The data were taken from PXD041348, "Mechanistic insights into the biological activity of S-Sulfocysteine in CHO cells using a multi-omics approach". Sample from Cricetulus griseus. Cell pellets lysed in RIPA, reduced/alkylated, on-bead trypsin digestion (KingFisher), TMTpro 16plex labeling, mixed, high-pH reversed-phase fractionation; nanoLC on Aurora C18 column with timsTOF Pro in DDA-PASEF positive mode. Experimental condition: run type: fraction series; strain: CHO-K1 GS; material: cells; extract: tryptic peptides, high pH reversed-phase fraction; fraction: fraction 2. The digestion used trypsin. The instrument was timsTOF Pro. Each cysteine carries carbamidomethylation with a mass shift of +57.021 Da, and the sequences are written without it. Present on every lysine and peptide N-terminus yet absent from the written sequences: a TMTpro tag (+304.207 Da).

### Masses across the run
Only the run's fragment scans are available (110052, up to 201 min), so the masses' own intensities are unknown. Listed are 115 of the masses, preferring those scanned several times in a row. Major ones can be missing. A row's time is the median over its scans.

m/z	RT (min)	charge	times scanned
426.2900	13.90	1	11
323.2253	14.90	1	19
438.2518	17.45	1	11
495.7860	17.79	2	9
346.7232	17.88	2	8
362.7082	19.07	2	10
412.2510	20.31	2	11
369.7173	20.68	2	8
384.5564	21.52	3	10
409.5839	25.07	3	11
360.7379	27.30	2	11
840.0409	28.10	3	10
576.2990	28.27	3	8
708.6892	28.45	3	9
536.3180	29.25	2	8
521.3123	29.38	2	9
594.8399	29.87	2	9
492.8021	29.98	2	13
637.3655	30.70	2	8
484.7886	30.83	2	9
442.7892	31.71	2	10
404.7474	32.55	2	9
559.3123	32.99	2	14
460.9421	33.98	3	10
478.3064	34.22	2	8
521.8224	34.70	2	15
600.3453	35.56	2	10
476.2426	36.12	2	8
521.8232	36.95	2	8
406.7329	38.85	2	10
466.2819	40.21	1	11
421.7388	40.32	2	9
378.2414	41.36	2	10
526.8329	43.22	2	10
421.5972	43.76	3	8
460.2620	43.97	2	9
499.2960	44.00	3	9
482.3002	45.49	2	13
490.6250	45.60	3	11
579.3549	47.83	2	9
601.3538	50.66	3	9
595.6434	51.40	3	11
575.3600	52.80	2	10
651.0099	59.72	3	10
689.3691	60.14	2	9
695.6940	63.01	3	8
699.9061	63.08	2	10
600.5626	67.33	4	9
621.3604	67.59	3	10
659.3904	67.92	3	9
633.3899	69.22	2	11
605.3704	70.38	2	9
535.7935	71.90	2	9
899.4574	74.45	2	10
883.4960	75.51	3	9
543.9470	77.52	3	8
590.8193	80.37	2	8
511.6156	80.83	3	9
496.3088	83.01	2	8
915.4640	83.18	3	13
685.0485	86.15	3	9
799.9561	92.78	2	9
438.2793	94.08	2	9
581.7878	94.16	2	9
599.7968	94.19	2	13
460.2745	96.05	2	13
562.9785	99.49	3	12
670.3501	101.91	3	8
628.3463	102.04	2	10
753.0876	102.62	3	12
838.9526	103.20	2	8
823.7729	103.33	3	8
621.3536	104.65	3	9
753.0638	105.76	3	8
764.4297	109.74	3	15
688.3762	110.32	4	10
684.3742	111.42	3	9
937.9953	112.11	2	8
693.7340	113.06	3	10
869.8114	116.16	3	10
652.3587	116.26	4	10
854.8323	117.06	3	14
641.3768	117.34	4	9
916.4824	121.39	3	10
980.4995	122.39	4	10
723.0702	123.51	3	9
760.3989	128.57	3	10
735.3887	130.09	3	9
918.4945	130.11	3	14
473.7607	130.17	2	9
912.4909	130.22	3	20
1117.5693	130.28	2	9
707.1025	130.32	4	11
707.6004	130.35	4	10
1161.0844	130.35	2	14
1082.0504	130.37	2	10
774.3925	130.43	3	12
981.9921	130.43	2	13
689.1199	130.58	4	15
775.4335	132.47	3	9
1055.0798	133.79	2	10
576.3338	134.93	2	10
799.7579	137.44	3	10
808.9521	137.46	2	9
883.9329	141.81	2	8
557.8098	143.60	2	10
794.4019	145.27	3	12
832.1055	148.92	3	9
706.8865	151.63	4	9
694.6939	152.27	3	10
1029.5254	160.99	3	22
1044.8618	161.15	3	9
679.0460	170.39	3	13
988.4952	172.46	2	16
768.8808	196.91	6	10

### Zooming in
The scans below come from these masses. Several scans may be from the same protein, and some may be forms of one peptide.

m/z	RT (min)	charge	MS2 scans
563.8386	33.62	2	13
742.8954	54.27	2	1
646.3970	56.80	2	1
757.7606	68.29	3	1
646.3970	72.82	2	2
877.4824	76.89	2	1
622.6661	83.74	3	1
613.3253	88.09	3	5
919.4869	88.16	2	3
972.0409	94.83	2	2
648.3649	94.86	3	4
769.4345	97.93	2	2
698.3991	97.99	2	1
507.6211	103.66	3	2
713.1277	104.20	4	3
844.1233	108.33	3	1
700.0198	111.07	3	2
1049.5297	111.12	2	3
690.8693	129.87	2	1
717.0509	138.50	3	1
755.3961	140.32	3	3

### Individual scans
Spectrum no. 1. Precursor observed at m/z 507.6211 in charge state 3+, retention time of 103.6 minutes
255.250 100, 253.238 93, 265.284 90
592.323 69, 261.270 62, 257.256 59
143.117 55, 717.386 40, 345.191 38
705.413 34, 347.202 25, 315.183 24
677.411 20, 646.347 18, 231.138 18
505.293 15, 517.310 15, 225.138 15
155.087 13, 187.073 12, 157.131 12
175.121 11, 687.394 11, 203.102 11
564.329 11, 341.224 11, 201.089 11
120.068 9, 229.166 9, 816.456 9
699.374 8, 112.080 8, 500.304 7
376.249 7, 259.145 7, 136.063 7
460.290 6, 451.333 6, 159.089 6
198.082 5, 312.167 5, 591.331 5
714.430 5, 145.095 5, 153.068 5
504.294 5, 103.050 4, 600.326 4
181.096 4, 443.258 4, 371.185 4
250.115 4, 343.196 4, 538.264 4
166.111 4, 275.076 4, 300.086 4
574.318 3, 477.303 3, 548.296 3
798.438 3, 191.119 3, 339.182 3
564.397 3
Match: AESLVAEGLATR (high)
Assigned peaks:
175.121 → y1
347.202 → y3
460.290 → y4
517.310 → y5
646.347 → y6
717.386 → y7
816.456 → y8
376.249 → b1
505.293 → b2
592.323 → b3
705.413 → b4
259.145 → y2-NH3
443.258 → y4-NH3
699.374 → y7-H2O
798.438 → y8-H2O
574.318 → b3-H2O
687.394 → b4-H2O
477.303 → a2
564.329 → a3
677.411 → a4
343.196 → int. GLAT

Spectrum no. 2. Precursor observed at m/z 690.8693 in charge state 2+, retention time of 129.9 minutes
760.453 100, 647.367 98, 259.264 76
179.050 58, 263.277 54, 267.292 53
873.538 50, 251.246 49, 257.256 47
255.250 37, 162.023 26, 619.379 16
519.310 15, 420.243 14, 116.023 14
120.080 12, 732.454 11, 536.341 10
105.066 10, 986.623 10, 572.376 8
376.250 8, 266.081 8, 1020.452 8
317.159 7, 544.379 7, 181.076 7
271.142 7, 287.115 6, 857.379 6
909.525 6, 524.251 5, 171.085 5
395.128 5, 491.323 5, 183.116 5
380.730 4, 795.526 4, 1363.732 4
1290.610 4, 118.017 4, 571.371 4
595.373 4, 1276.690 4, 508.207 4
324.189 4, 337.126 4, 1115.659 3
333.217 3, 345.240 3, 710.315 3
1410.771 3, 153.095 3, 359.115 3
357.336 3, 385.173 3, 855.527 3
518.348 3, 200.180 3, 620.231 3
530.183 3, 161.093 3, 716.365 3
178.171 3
Match: DVQIILESC (very high)
Assigned peaks:
179.050 → y1
266.081 → y2
395.128 → y3
508.207 → y4
420.243 → b1
519.310 → b2
647.367 → b3
760.453 → b4
873.538 → b5
986.623 → b6
1115.659 → b7
716.365 → y6-H2O
855.527 → b5-H2O
491.323 → a2
619.379 → a3
732.454 → a4

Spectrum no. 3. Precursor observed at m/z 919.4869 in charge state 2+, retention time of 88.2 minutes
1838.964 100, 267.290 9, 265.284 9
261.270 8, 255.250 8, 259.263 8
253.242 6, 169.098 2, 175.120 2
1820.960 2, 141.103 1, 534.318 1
Match: AASPATETVPAFSER (low)
Assigned peaks:
175.120 → y1
534.318 → b3

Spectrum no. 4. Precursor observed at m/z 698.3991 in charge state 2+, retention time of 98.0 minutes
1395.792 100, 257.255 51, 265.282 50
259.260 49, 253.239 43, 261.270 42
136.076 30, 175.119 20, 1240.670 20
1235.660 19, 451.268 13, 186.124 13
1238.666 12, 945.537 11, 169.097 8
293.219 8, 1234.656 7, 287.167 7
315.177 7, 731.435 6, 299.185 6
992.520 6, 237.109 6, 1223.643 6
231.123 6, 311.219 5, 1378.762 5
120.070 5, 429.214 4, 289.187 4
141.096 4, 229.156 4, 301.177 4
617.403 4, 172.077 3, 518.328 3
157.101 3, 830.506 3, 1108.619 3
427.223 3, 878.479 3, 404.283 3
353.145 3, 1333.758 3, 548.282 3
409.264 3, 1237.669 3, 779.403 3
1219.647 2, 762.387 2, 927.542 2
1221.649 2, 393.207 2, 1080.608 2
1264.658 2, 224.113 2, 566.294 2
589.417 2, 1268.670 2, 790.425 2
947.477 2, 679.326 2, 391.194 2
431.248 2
Match: VNVNVDYIR (very high)
Assigned peaks:
175.119 → y1
451.268 → y3
566.294 → y4
779.403 → y6
878.479 → y7
992.520 → y8
404.283 → b1
518.328 → b2
617.403 → b3
731.435 → b4
830.506 → b5
945.537 → b6
548.282 → y4-H2O
762.387 → y6-NH3
1395.792 → p
136.076 → imm Y

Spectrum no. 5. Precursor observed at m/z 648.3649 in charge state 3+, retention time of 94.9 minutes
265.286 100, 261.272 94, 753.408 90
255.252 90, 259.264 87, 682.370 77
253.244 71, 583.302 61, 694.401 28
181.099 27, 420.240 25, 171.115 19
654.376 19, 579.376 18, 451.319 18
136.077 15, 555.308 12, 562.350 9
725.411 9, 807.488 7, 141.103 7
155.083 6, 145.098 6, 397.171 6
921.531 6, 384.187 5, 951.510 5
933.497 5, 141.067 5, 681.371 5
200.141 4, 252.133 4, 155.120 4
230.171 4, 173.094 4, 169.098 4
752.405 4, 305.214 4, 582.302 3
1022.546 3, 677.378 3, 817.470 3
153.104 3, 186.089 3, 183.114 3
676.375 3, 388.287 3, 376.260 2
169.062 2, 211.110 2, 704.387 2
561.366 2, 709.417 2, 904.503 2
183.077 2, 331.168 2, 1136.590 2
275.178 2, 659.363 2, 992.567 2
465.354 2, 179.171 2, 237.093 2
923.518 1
Match: DYVAPTANLDQK (very high)
Assigned peaks:
451.319 → y1
579.376 → y2
694.401 → y3
807.488 → y4
921.531 → y5
992.567 → y6
420.240 → b1
583.302 → b2
682.370 → b3
753.408 → b4
951.510 → b6
1022.546 → b7
1136.590 → b8
561.366 → y2-H2O
562.350 → y2-NH3
677.378 → y3-NH3
904.503 → y5-NH3
933.497 → b6-H2O
555.308 → a2
654.376 → a3
725.411 → a4
923.518 → a6
384.187 → int. PTAN
136.077 → imm Y
305.214 → cleaved tag

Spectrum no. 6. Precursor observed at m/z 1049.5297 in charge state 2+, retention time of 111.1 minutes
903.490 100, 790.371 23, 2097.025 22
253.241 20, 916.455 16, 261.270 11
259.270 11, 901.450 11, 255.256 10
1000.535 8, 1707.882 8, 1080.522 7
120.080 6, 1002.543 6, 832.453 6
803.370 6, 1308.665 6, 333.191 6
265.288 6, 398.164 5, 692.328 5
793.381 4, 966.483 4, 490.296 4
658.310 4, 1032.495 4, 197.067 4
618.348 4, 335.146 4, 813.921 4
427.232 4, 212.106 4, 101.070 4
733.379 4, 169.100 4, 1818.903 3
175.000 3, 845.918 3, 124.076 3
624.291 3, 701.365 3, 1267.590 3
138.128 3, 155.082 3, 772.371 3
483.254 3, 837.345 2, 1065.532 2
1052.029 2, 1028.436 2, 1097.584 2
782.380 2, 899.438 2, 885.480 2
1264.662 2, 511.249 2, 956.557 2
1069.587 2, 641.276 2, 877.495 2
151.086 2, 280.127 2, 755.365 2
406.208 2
Match: QGQDVAPPPNPGDQIFN (very high)
Assigned peaks:
280.127 → y2
790.371 → y7
490.296 → b2
618.348 → b3
733.379 → b4
832.453 → b5
903.490 → b6
1000.535 → b7
1097.584 → b8
1308.665 → b10
1818.903 → b15
772.371 → y7-H2O
1080.522 → y10-H2O
885.480 → b6-H2O
1069.587 → a8
155.082 → int. PG
398.164 → int. PGDQ
406.208 → int. PPPN
511.249 → int. PGDQI
101.070 → imm Q
120.080 → imm F

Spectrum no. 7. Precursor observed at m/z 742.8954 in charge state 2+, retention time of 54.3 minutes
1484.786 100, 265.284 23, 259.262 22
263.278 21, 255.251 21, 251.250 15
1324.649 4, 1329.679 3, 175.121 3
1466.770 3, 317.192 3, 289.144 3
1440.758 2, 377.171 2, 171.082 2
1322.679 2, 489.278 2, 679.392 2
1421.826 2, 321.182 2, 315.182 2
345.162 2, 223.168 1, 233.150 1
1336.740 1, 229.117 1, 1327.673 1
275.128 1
Match: STSVTSENLSR (moderate)
Assigned peaks:
175.121 → y1
489.278 → y4
679.392 → b4
1484.786 → p

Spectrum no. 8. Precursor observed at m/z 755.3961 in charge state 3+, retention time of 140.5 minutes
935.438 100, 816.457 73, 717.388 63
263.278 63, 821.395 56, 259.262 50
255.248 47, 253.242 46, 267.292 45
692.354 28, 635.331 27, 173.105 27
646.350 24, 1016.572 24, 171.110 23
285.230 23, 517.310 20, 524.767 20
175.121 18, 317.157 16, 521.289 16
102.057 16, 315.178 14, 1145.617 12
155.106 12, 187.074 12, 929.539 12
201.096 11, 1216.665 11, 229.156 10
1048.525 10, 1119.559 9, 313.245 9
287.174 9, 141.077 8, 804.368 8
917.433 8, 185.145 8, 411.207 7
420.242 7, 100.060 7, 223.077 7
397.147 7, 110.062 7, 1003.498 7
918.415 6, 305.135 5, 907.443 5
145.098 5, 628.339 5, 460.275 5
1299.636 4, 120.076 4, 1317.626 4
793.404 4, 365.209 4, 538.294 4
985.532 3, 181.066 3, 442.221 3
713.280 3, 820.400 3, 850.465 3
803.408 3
Relative to scan 1, the neutral mass is about 743.33 Da heavier. Shared peaks include that scan's y1, y5, y6, y7 and y8. Moved by the same mass: scan 1's b1 to 1119.559 (b8 here).
Match: DTNGENIAESLVAEGLATR (very high)
Assigned peaks:
175.121 → y1
517.310 → y5
646.350 → y6
717.388 → y7
816.457 → y8
929.539 → y9
1016.572 → y10
1145.617 → y11
420.242 → b1
521.289 → b2
635.331 → b3
692.354 → b4
821.395 → b5
935.438 → b6
1048.525 → b7
1119.559 → b8
628.339 → y6-H2O
804.368 → b5-NH3
917.433 → b6-H2O
918.415 → b6-NH3
1317.626 → b10-H2O
793.404 → a5
907.443 → a6

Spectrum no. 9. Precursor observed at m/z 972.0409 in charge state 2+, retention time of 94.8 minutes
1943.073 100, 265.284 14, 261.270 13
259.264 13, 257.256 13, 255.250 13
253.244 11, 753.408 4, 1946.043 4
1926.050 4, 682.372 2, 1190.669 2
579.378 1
The same neutral mass as scan 5, at another charge and at about the same time. Shared peaks include that scan's b3, b4 and y2.
Match: DYVAPTANLDQK (high)
Assigned peaks:
579.378 → y2
1190.669 → y8
682.372 → b3
753.408 → b4
1943.073 → p

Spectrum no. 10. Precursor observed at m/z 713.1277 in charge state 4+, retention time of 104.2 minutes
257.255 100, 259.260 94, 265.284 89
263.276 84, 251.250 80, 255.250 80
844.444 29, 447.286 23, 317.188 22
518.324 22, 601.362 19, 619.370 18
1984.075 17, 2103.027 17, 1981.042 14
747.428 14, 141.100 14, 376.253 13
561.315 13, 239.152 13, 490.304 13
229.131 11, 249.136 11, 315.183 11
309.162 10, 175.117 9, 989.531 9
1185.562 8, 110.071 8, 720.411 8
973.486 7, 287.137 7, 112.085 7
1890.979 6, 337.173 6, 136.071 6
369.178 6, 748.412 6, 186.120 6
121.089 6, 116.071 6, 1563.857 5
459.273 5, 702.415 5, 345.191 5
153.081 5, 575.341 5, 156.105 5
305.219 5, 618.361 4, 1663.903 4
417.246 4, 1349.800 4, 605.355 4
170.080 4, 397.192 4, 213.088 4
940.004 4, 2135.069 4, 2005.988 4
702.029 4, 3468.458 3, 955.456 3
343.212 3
Match: AAATQPDGKDTPDEPWAFPAR (high)
Assigned peaks:
175.117 → y1
343.212 → y3
561.315 → y5
844.444 → y7
973.486 → y8
1185.562 → y10
1890.979 → y14
2005.988 → y15
2103.027 → y16
376.253 → b1
447.286 → b2
518.324 → b3
619.370 → b4
747.428 → b5
1563.857 → b10
229.131 → y2-NH3
601.362 → b4-H2O
605.355 → int. DGK
112.085 → imm R-NH3

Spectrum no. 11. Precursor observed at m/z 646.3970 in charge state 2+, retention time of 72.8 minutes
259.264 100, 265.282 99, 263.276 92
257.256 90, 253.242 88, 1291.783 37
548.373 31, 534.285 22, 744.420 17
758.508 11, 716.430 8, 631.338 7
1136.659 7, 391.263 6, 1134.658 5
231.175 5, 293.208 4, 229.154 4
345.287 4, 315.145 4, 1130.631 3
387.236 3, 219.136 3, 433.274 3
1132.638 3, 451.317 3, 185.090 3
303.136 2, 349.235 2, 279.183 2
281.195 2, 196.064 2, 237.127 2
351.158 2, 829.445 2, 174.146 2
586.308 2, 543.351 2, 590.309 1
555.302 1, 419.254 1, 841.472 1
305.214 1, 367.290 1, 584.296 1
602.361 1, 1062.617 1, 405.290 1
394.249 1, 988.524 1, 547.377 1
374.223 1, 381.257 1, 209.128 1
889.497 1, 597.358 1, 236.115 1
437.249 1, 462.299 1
Match: AEPAAPK (high)
Assigned peaks:
451.317 → y1
548.373 → y2
394.249 → y5 2+
744.420 → b5
841.472 → b6
1291.783 → p
305.214 → cleaved tag

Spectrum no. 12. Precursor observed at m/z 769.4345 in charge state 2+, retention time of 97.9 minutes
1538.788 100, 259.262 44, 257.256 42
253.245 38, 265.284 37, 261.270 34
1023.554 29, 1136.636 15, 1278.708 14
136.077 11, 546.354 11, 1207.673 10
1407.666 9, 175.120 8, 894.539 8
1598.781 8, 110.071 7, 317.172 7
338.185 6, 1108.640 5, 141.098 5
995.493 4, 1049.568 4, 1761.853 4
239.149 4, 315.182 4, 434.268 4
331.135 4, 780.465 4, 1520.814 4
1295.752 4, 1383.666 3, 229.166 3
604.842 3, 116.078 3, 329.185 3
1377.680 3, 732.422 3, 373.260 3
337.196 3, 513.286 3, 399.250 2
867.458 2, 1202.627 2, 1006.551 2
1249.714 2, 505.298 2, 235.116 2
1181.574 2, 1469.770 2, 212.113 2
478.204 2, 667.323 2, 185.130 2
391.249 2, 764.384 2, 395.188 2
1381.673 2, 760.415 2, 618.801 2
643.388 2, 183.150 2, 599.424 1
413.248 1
Match: not identified

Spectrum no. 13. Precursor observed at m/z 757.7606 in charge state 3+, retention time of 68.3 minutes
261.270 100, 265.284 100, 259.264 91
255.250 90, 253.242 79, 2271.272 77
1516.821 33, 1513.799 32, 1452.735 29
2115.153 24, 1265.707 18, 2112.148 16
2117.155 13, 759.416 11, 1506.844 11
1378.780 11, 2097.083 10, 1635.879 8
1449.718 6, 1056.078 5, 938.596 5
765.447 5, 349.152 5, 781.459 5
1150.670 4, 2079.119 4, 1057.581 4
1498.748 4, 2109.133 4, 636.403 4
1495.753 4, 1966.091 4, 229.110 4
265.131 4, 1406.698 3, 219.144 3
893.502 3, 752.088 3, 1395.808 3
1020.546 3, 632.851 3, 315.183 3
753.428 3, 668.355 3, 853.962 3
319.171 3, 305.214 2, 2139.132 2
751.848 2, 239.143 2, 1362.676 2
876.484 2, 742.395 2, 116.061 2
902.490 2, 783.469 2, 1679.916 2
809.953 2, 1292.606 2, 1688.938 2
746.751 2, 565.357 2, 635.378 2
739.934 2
Match: SKNPDDLQEANK (high)
Assigned peaks:
565.357 → y2
636.403 → y3
765.447 → y4
893.502 → y5
938.596 → b3
1150.670 → b5
1265.707 → b6
1378.780 → b7
1506.844 → b8
1635.879 → b9
853.962 → b10 2+
876.484 → y5-NH3
1688.938 → b10-H2O
902.490 → b11-NH3 2+
752.088 → p-NH3 3+
2271.272 → p
305.214 → cleaved tag

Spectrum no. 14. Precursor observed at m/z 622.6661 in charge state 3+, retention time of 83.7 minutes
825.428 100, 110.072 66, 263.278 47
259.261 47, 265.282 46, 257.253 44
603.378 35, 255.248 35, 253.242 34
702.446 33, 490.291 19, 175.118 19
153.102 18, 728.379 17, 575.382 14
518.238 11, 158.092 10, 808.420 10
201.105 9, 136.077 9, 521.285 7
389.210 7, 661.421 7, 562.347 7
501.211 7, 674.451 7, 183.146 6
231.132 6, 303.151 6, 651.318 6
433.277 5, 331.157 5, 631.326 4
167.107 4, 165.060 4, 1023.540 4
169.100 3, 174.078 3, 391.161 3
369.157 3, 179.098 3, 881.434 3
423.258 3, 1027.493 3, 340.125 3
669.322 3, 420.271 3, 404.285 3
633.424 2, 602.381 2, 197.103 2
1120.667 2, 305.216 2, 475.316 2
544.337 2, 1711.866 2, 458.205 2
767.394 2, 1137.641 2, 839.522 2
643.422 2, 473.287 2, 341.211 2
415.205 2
Match: QGIVHSDPPIPMDR (very high)
Assigned peaks:
175.118 → y1
518.238 → y4
631.326 → y5
728.379 → y6
825.428 → y7
1027.493 → y9
433.277 → b1
490.291 → b2
603.378 → b3
702.446 → b4
839.522 → b5
521.285 → b7 2+
158.092 → y1-NH3
501.211 → y4-NH3
1023.540 → b7-H2O
575.382 → a3
674.451 → a4
340.125 → int. HSD
651.318 → int. PPIPMD
110.072 → imm H
305.216 → cleaved tag

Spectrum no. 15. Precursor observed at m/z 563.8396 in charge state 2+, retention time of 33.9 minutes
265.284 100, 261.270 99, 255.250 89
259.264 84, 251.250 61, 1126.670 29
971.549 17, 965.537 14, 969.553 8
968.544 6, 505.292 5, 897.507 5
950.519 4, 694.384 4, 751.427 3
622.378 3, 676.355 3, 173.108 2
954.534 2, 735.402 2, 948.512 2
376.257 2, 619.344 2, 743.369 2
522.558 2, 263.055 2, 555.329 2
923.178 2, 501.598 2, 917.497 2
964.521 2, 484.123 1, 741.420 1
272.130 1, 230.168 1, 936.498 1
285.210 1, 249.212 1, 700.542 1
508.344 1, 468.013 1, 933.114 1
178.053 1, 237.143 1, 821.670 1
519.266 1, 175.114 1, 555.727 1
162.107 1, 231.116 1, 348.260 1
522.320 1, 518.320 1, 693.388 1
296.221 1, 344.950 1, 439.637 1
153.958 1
Match: unknown

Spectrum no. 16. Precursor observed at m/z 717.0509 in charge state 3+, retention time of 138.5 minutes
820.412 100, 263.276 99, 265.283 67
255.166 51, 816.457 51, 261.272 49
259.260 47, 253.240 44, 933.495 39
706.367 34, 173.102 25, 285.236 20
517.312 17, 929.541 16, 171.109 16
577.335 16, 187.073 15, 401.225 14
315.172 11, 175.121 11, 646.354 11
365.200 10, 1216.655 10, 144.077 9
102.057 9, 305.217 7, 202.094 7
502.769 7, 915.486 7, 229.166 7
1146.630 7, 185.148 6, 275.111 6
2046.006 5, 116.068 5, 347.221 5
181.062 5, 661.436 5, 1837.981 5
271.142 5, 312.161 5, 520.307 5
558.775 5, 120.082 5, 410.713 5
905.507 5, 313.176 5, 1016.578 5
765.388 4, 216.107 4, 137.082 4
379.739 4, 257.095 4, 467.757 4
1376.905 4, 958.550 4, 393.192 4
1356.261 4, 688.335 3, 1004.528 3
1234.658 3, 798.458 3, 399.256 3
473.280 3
Against scan 8, this peptide measures about 115.04 Da lighter. Shared peaks include that scan's y1, y5, y6, y8, y9 and y10. Moved by the same mass: scan 8's b3 to 520.307 (b2 here), b5 to 706.367 (b4 here), b6 to 820.412 (b5 here), b7 to 933.495 (b6 here), b8 to 1004.528 (b7 here).
Match: TNGENIAESLVAEGLATR (very high)
Assigned peaks:
175.121 → y1
517.312 → y5
646.354 → y6
816.457 → y8
929.541 → y9
1016.578 → y10
1216.655 → y12
520.307 → b2
577.335 → b3
706.367 → b4
820.412 → b5
933.495 → b6
1004.528 → b7
315.172 → y6-NH3 2+
798.458 → y8-H2O
915.486 → b6-H2O
905.507 → a6
305.217 → cleaved tag

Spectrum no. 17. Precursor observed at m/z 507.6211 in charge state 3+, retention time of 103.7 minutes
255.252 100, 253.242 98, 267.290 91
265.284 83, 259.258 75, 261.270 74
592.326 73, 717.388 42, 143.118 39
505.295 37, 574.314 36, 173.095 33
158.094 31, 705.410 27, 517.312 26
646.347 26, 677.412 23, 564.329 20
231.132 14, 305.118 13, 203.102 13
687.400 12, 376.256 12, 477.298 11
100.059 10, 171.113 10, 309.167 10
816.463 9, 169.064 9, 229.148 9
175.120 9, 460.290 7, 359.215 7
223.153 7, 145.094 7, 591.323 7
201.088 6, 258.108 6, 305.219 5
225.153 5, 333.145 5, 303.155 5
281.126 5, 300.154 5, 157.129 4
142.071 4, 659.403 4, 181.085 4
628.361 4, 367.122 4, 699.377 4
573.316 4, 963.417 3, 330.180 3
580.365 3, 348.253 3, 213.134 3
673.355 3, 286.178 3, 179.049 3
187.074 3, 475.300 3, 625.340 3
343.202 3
Same precursor as scan 1 and at about the same time. Recurring here: that scan's b3, b4, y1, y4, y5, y6, y7 and y8.
Match: AESLVAEGLATR (high)
Assigned peaks:
175.120 → y1
460.290 → y4
517.312 → y5
646.347 → y6
717.388 → y7
816.463 → y8
573.316 → y11 2+
376.256 → b1
505.295 → b2
592.326 → b3
705.410 → b4
158.094 → y1-NH3
330.180 → y3-NH3
699.377 → y7-H2O
574.314 → b3-H2O
687.400 → b4-H2O
348.253 → a1
477.298 → a2
564.329 → a3
258.108 → int. AEG
286.178 → int. LAT
343.202 → int. GLAT

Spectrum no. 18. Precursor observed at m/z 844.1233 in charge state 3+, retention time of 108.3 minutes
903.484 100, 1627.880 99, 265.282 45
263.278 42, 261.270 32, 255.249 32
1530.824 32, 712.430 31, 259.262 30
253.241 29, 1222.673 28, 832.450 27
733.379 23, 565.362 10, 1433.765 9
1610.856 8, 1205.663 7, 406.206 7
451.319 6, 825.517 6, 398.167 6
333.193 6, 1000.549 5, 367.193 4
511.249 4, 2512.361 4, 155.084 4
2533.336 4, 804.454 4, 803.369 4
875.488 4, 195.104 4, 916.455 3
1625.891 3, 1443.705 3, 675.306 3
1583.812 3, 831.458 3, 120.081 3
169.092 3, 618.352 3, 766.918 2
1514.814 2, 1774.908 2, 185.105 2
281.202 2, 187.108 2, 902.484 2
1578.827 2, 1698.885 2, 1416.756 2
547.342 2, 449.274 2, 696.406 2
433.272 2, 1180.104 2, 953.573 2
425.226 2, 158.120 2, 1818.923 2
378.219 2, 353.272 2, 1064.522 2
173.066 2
Relative to scan 6, the neutral mass is about 432.30 Da heavier. Shared peaks include scan 6's b3, b4, b5, b6 and b15. Moved by the same mass: that scan's y2 to 712.430 (y3 here), y7 to 1222.673 (y8 here).
Match: QGQDVAPPPNPGDQIFNK (very high)
Assigned peaks:
451.319 → y1
565.362 → y2
712.430 → y3
825.517 → y4
953.573 → y5
1222.673 → y8
1433.765 → y10
1530.824 → y11
1627.880 → y12
433.272 → b1
618.352 → b3
733.379 → b4
832.450 → b5
903.484 → b6
1818.923 → b15
1610.856 → y12-NH3
804.454 → a5
875.488 → a6
398.167 → int. PGDQ
406.206 → int. PPPN
511.249 → int. PGDQI
120.081 → imm F

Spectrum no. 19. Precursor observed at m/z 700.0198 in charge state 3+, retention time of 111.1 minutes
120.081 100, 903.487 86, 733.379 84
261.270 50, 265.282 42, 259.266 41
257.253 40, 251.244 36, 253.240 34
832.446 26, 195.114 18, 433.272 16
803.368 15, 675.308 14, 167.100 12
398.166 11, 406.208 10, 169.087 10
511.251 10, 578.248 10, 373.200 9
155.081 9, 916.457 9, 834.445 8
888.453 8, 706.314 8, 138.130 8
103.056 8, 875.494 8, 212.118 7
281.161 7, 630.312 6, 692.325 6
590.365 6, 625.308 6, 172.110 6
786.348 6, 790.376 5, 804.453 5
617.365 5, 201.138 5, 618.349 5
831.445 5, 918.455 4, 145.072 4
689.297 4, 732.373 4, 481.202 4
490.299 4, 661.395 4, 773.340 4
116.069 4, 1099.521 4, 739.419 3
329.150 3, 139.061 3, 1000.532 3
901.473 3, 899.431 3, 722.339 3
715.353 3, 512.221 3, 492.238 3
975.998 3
The same neutral mass as scan 6, in a different charge state and at about the same time. Shared peaks include that scan's b2, b3, b4, b5, b6, b7 and y7.
Match: QGQDVAPPPNPGDQIFN (very high)
Assigned peaks:
790.376 → y7
433.272 → b1
490.299 → b2
618.349 → b3
733.379 → b4
832.446 → b5
903.487 → b6
1000.532 → b7
675.308 → y6-H2O
773.340 → y7-NH3
590.365 → a3
804.453 → a5
875.494 → a6
398.166 → int. PGDQ
406.208 → int. PPPN
481.202 → int. PNPGD
511.251 → int. PGDQI
120.081 → imm F

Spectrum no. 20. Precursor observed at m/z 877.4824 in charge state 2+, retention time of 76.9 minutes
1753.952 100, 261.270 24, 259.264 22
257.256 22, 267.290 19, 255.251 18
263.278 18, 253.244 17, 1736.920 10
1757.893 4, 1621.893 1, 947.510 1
Match: LEGDNIQDKN (low)
Assigned peaks:
1621.893 → b9
1753.952 → p

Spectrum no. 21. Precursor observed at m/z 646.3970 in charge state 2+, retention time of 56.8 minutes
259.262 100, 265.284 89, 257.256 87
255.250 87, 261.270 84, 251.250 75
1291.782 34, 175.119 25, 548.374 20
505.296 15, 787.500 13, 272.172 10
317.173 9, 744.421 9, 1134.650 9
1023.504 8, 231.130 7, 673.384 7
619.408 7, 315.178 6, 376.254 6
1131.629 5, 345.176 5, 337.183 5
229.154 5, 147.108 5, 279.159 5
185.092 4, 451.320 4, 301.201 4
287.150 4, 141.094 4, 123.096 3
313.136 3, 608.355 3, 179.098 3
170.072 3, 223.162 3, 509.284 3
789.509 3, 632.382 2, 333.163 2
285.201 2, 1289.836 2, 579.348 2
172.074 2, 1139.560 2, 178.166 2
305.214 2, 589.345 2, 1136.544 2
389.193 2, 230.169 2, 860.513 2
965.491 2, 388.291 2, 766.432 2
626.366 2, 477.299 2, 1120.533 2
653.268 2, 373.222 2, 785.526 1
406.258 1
The same precursor as scan 11, but 16 min earlier. Shared peaks include scan 11's b5, y1 and y2.
Match: AEPAAPK (high)
Assigned peaks:
451.320 → y1
548.374 → y2
619.408 → y3
787.500 → y5
376.254 → b1
505.296 → b2
673.384 → b4
744.421 → b5
477.299 → a2
1291.782 → p
305.214 → cleaved tag

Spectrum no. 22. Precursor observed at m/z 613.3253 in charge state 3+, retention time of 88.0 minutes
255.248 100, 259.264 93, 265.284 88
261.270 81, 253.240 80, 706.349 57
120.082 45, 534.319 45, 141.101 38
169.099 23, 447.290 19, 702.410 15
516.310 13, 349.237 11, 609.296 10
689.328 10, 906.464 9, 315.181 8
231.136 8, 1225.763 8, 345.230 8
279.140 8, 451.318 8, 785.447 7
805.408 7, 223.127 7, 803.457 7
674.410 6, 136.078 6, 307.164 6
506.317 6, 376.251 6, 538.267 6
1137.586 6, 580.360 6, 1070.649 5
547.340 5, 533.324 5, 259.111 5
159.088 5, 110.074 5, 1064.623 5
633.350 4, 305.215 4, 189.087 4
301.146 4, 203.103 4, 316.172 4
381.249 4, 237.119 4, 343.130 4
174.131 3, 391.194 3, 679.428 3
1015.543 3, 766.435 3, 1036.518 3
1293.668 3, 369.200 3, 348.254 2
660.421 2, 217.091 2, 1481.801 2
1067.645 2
Match: AASPATETVPAFSER (very high)
Assigned peaks:
391.194 → y3
538.267 → y4
609.296 → y5
706.349 → y6
805.408 → y7
906.464 → y8
376.251 → b1
447.290 → b2
534.319 → b3
702.410 → b5
803.457 → b6
689.328 → y6-NH3
516.310 → b3-H2O
785.447 → b6-H2O
1015.543 → b8-H2O
348.254 → a1
506.317 → a3
674.410 → a5
120.082 → imm F
305.215 → cleaved tag

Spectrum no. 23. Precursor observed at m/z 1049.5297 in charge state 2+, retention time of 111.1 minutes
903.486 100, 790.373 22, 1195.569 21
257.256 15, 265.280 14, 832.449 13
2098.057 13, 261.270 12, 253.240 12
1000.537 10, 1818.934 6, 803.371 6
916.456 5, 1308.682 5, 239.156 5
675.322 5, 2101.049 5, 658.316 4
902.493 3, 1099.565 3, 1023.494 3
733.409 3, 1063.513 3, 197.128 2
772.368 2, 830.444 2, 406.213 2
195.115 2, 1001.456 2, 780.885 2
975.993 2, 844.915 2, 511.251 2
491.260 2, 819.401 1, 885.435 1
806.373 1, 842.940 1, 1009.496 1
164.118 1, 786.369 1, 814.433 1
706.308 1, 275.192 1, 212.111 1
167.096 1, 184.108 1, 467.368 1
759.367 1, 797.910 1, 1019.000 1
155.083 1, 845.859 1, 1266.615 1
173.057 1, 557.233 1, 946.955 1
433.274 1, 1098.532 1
The same precursor as scan 6 and at about the same time. Shared peaks include that scan's b5, b6, b7, b10, b15 and y7.
Match: QGQDVAPPPNPGDQIFN (high)
Assigned peaks:
790.373 → y7
1098.532 → y10
1195.569 → y11
1266.615 → y12
433.274 → b1
832.449 → b5
903.486 → b6
1000.537 → b7
1308.682 → b10
1818.934 → b15
772.368 → y7-H2O
814.433 → b5-H2O
2098.057 → p
155.083 → int. PG
173.057 → int. GD
195.115 → int. PP
511.251 → int. PGDQI
658.316 → int. PGDQIF

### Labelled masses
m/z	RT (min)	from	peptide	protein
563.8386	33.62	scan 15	unknown	-
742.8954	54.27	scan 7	STSVTSENLSR (uncertain)	Mapre3, if the peptide is right
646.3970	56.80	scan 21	AEPAAPK	Gga3
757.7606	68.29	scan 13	SKNPDDLQEANK	Gga3
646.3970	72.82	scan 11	AEPAAPK	Gga3
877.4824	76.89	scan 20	LEGDNIQDKN (uncertain)	Staphylococcal nuclease domain-containing protein (G3GZ85), if the peptide is right
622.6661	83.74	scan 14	QGIVHSDPPIPMDR	Gga3
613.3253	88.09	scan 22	AASPATETVPAFSER	Staphylococcal nuclease domain-containing protein (G3GZ85)
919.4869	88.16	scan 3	AASPATETVPAFSER (uncertain)	Staphylococcal nuclease domain-containing protein (G3GZ85), if the peptide is right
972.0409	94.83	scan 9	DYVAPTANLDQK	Staphylococcal nuclease domain-containing protein (G3GZ85)
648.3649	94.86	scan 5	DYVAPTANLDQK	Staphylococcal nuclease domain-containing protein (G3GZ85)
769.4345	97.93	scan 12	unknown	-
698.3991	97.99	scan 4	VNVNVDYIR	Staphylococcal nuclease domain-containing protein (G3GZ85)
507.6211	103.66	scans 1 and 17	AESLVAEGLATR	Staphylococcal nuclease domain-containing protein (G3GZ85)
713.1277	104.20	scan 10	AAATQPDGKDTPDEPWAFPAR	Staphylococcal nuclease domain-containing protein (G3GZ85)
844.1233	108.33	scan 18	QGQDVAPPPNPGDQIFNK	Mapre3
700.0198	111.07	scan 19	QGQDVAPPPNPGDQIFN	Mapre3
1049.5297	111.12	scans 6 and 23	QGQDVAPPPNPGDQIFN	Mapre3
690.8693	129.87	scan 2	DVQIILESC	Staphylococcal nuclease domain-containing protein (G3GZ85)
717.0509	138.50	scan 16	TNGENIAESLVAEGLATR	Staphylococcal nuclease domain-containing protein (G3GZ85)
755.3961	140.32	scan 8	DTNGENIAESLVAEGLATR	Staphylococcal nuclease domain-containing protein (G3GZ85)

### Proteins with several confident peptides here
- Scans 1, 2, 4, 5, 8, 9, 10, 16, 17 and 22: 8 peptides of Staphylococcal nuclease domain-containing protein (I79_003116, G3GZ85). These scans cover residues 39-59, 93-111, 236-244, 304-315 and 391-414 of its 886 residues. Scans 3 and 20 may belong here too.
- Scans 6, 18, 19 and 23: 2 peptides of Microtubule-associated protein RP/EB family member 3 (Mapre3, G3GXR7). These scans cover residues 131-148 of its 281 residues. Scan 7 may belong here too.
- Scans 11, 13, 14 and 21: 3 peptides of ADP-ribosylation factor-binding protein GGA3 isoform X2 (Gga3, A0A8C2MJV4). These scans cover residues 141-154, 184-195 and 496-502 of its 731 residues.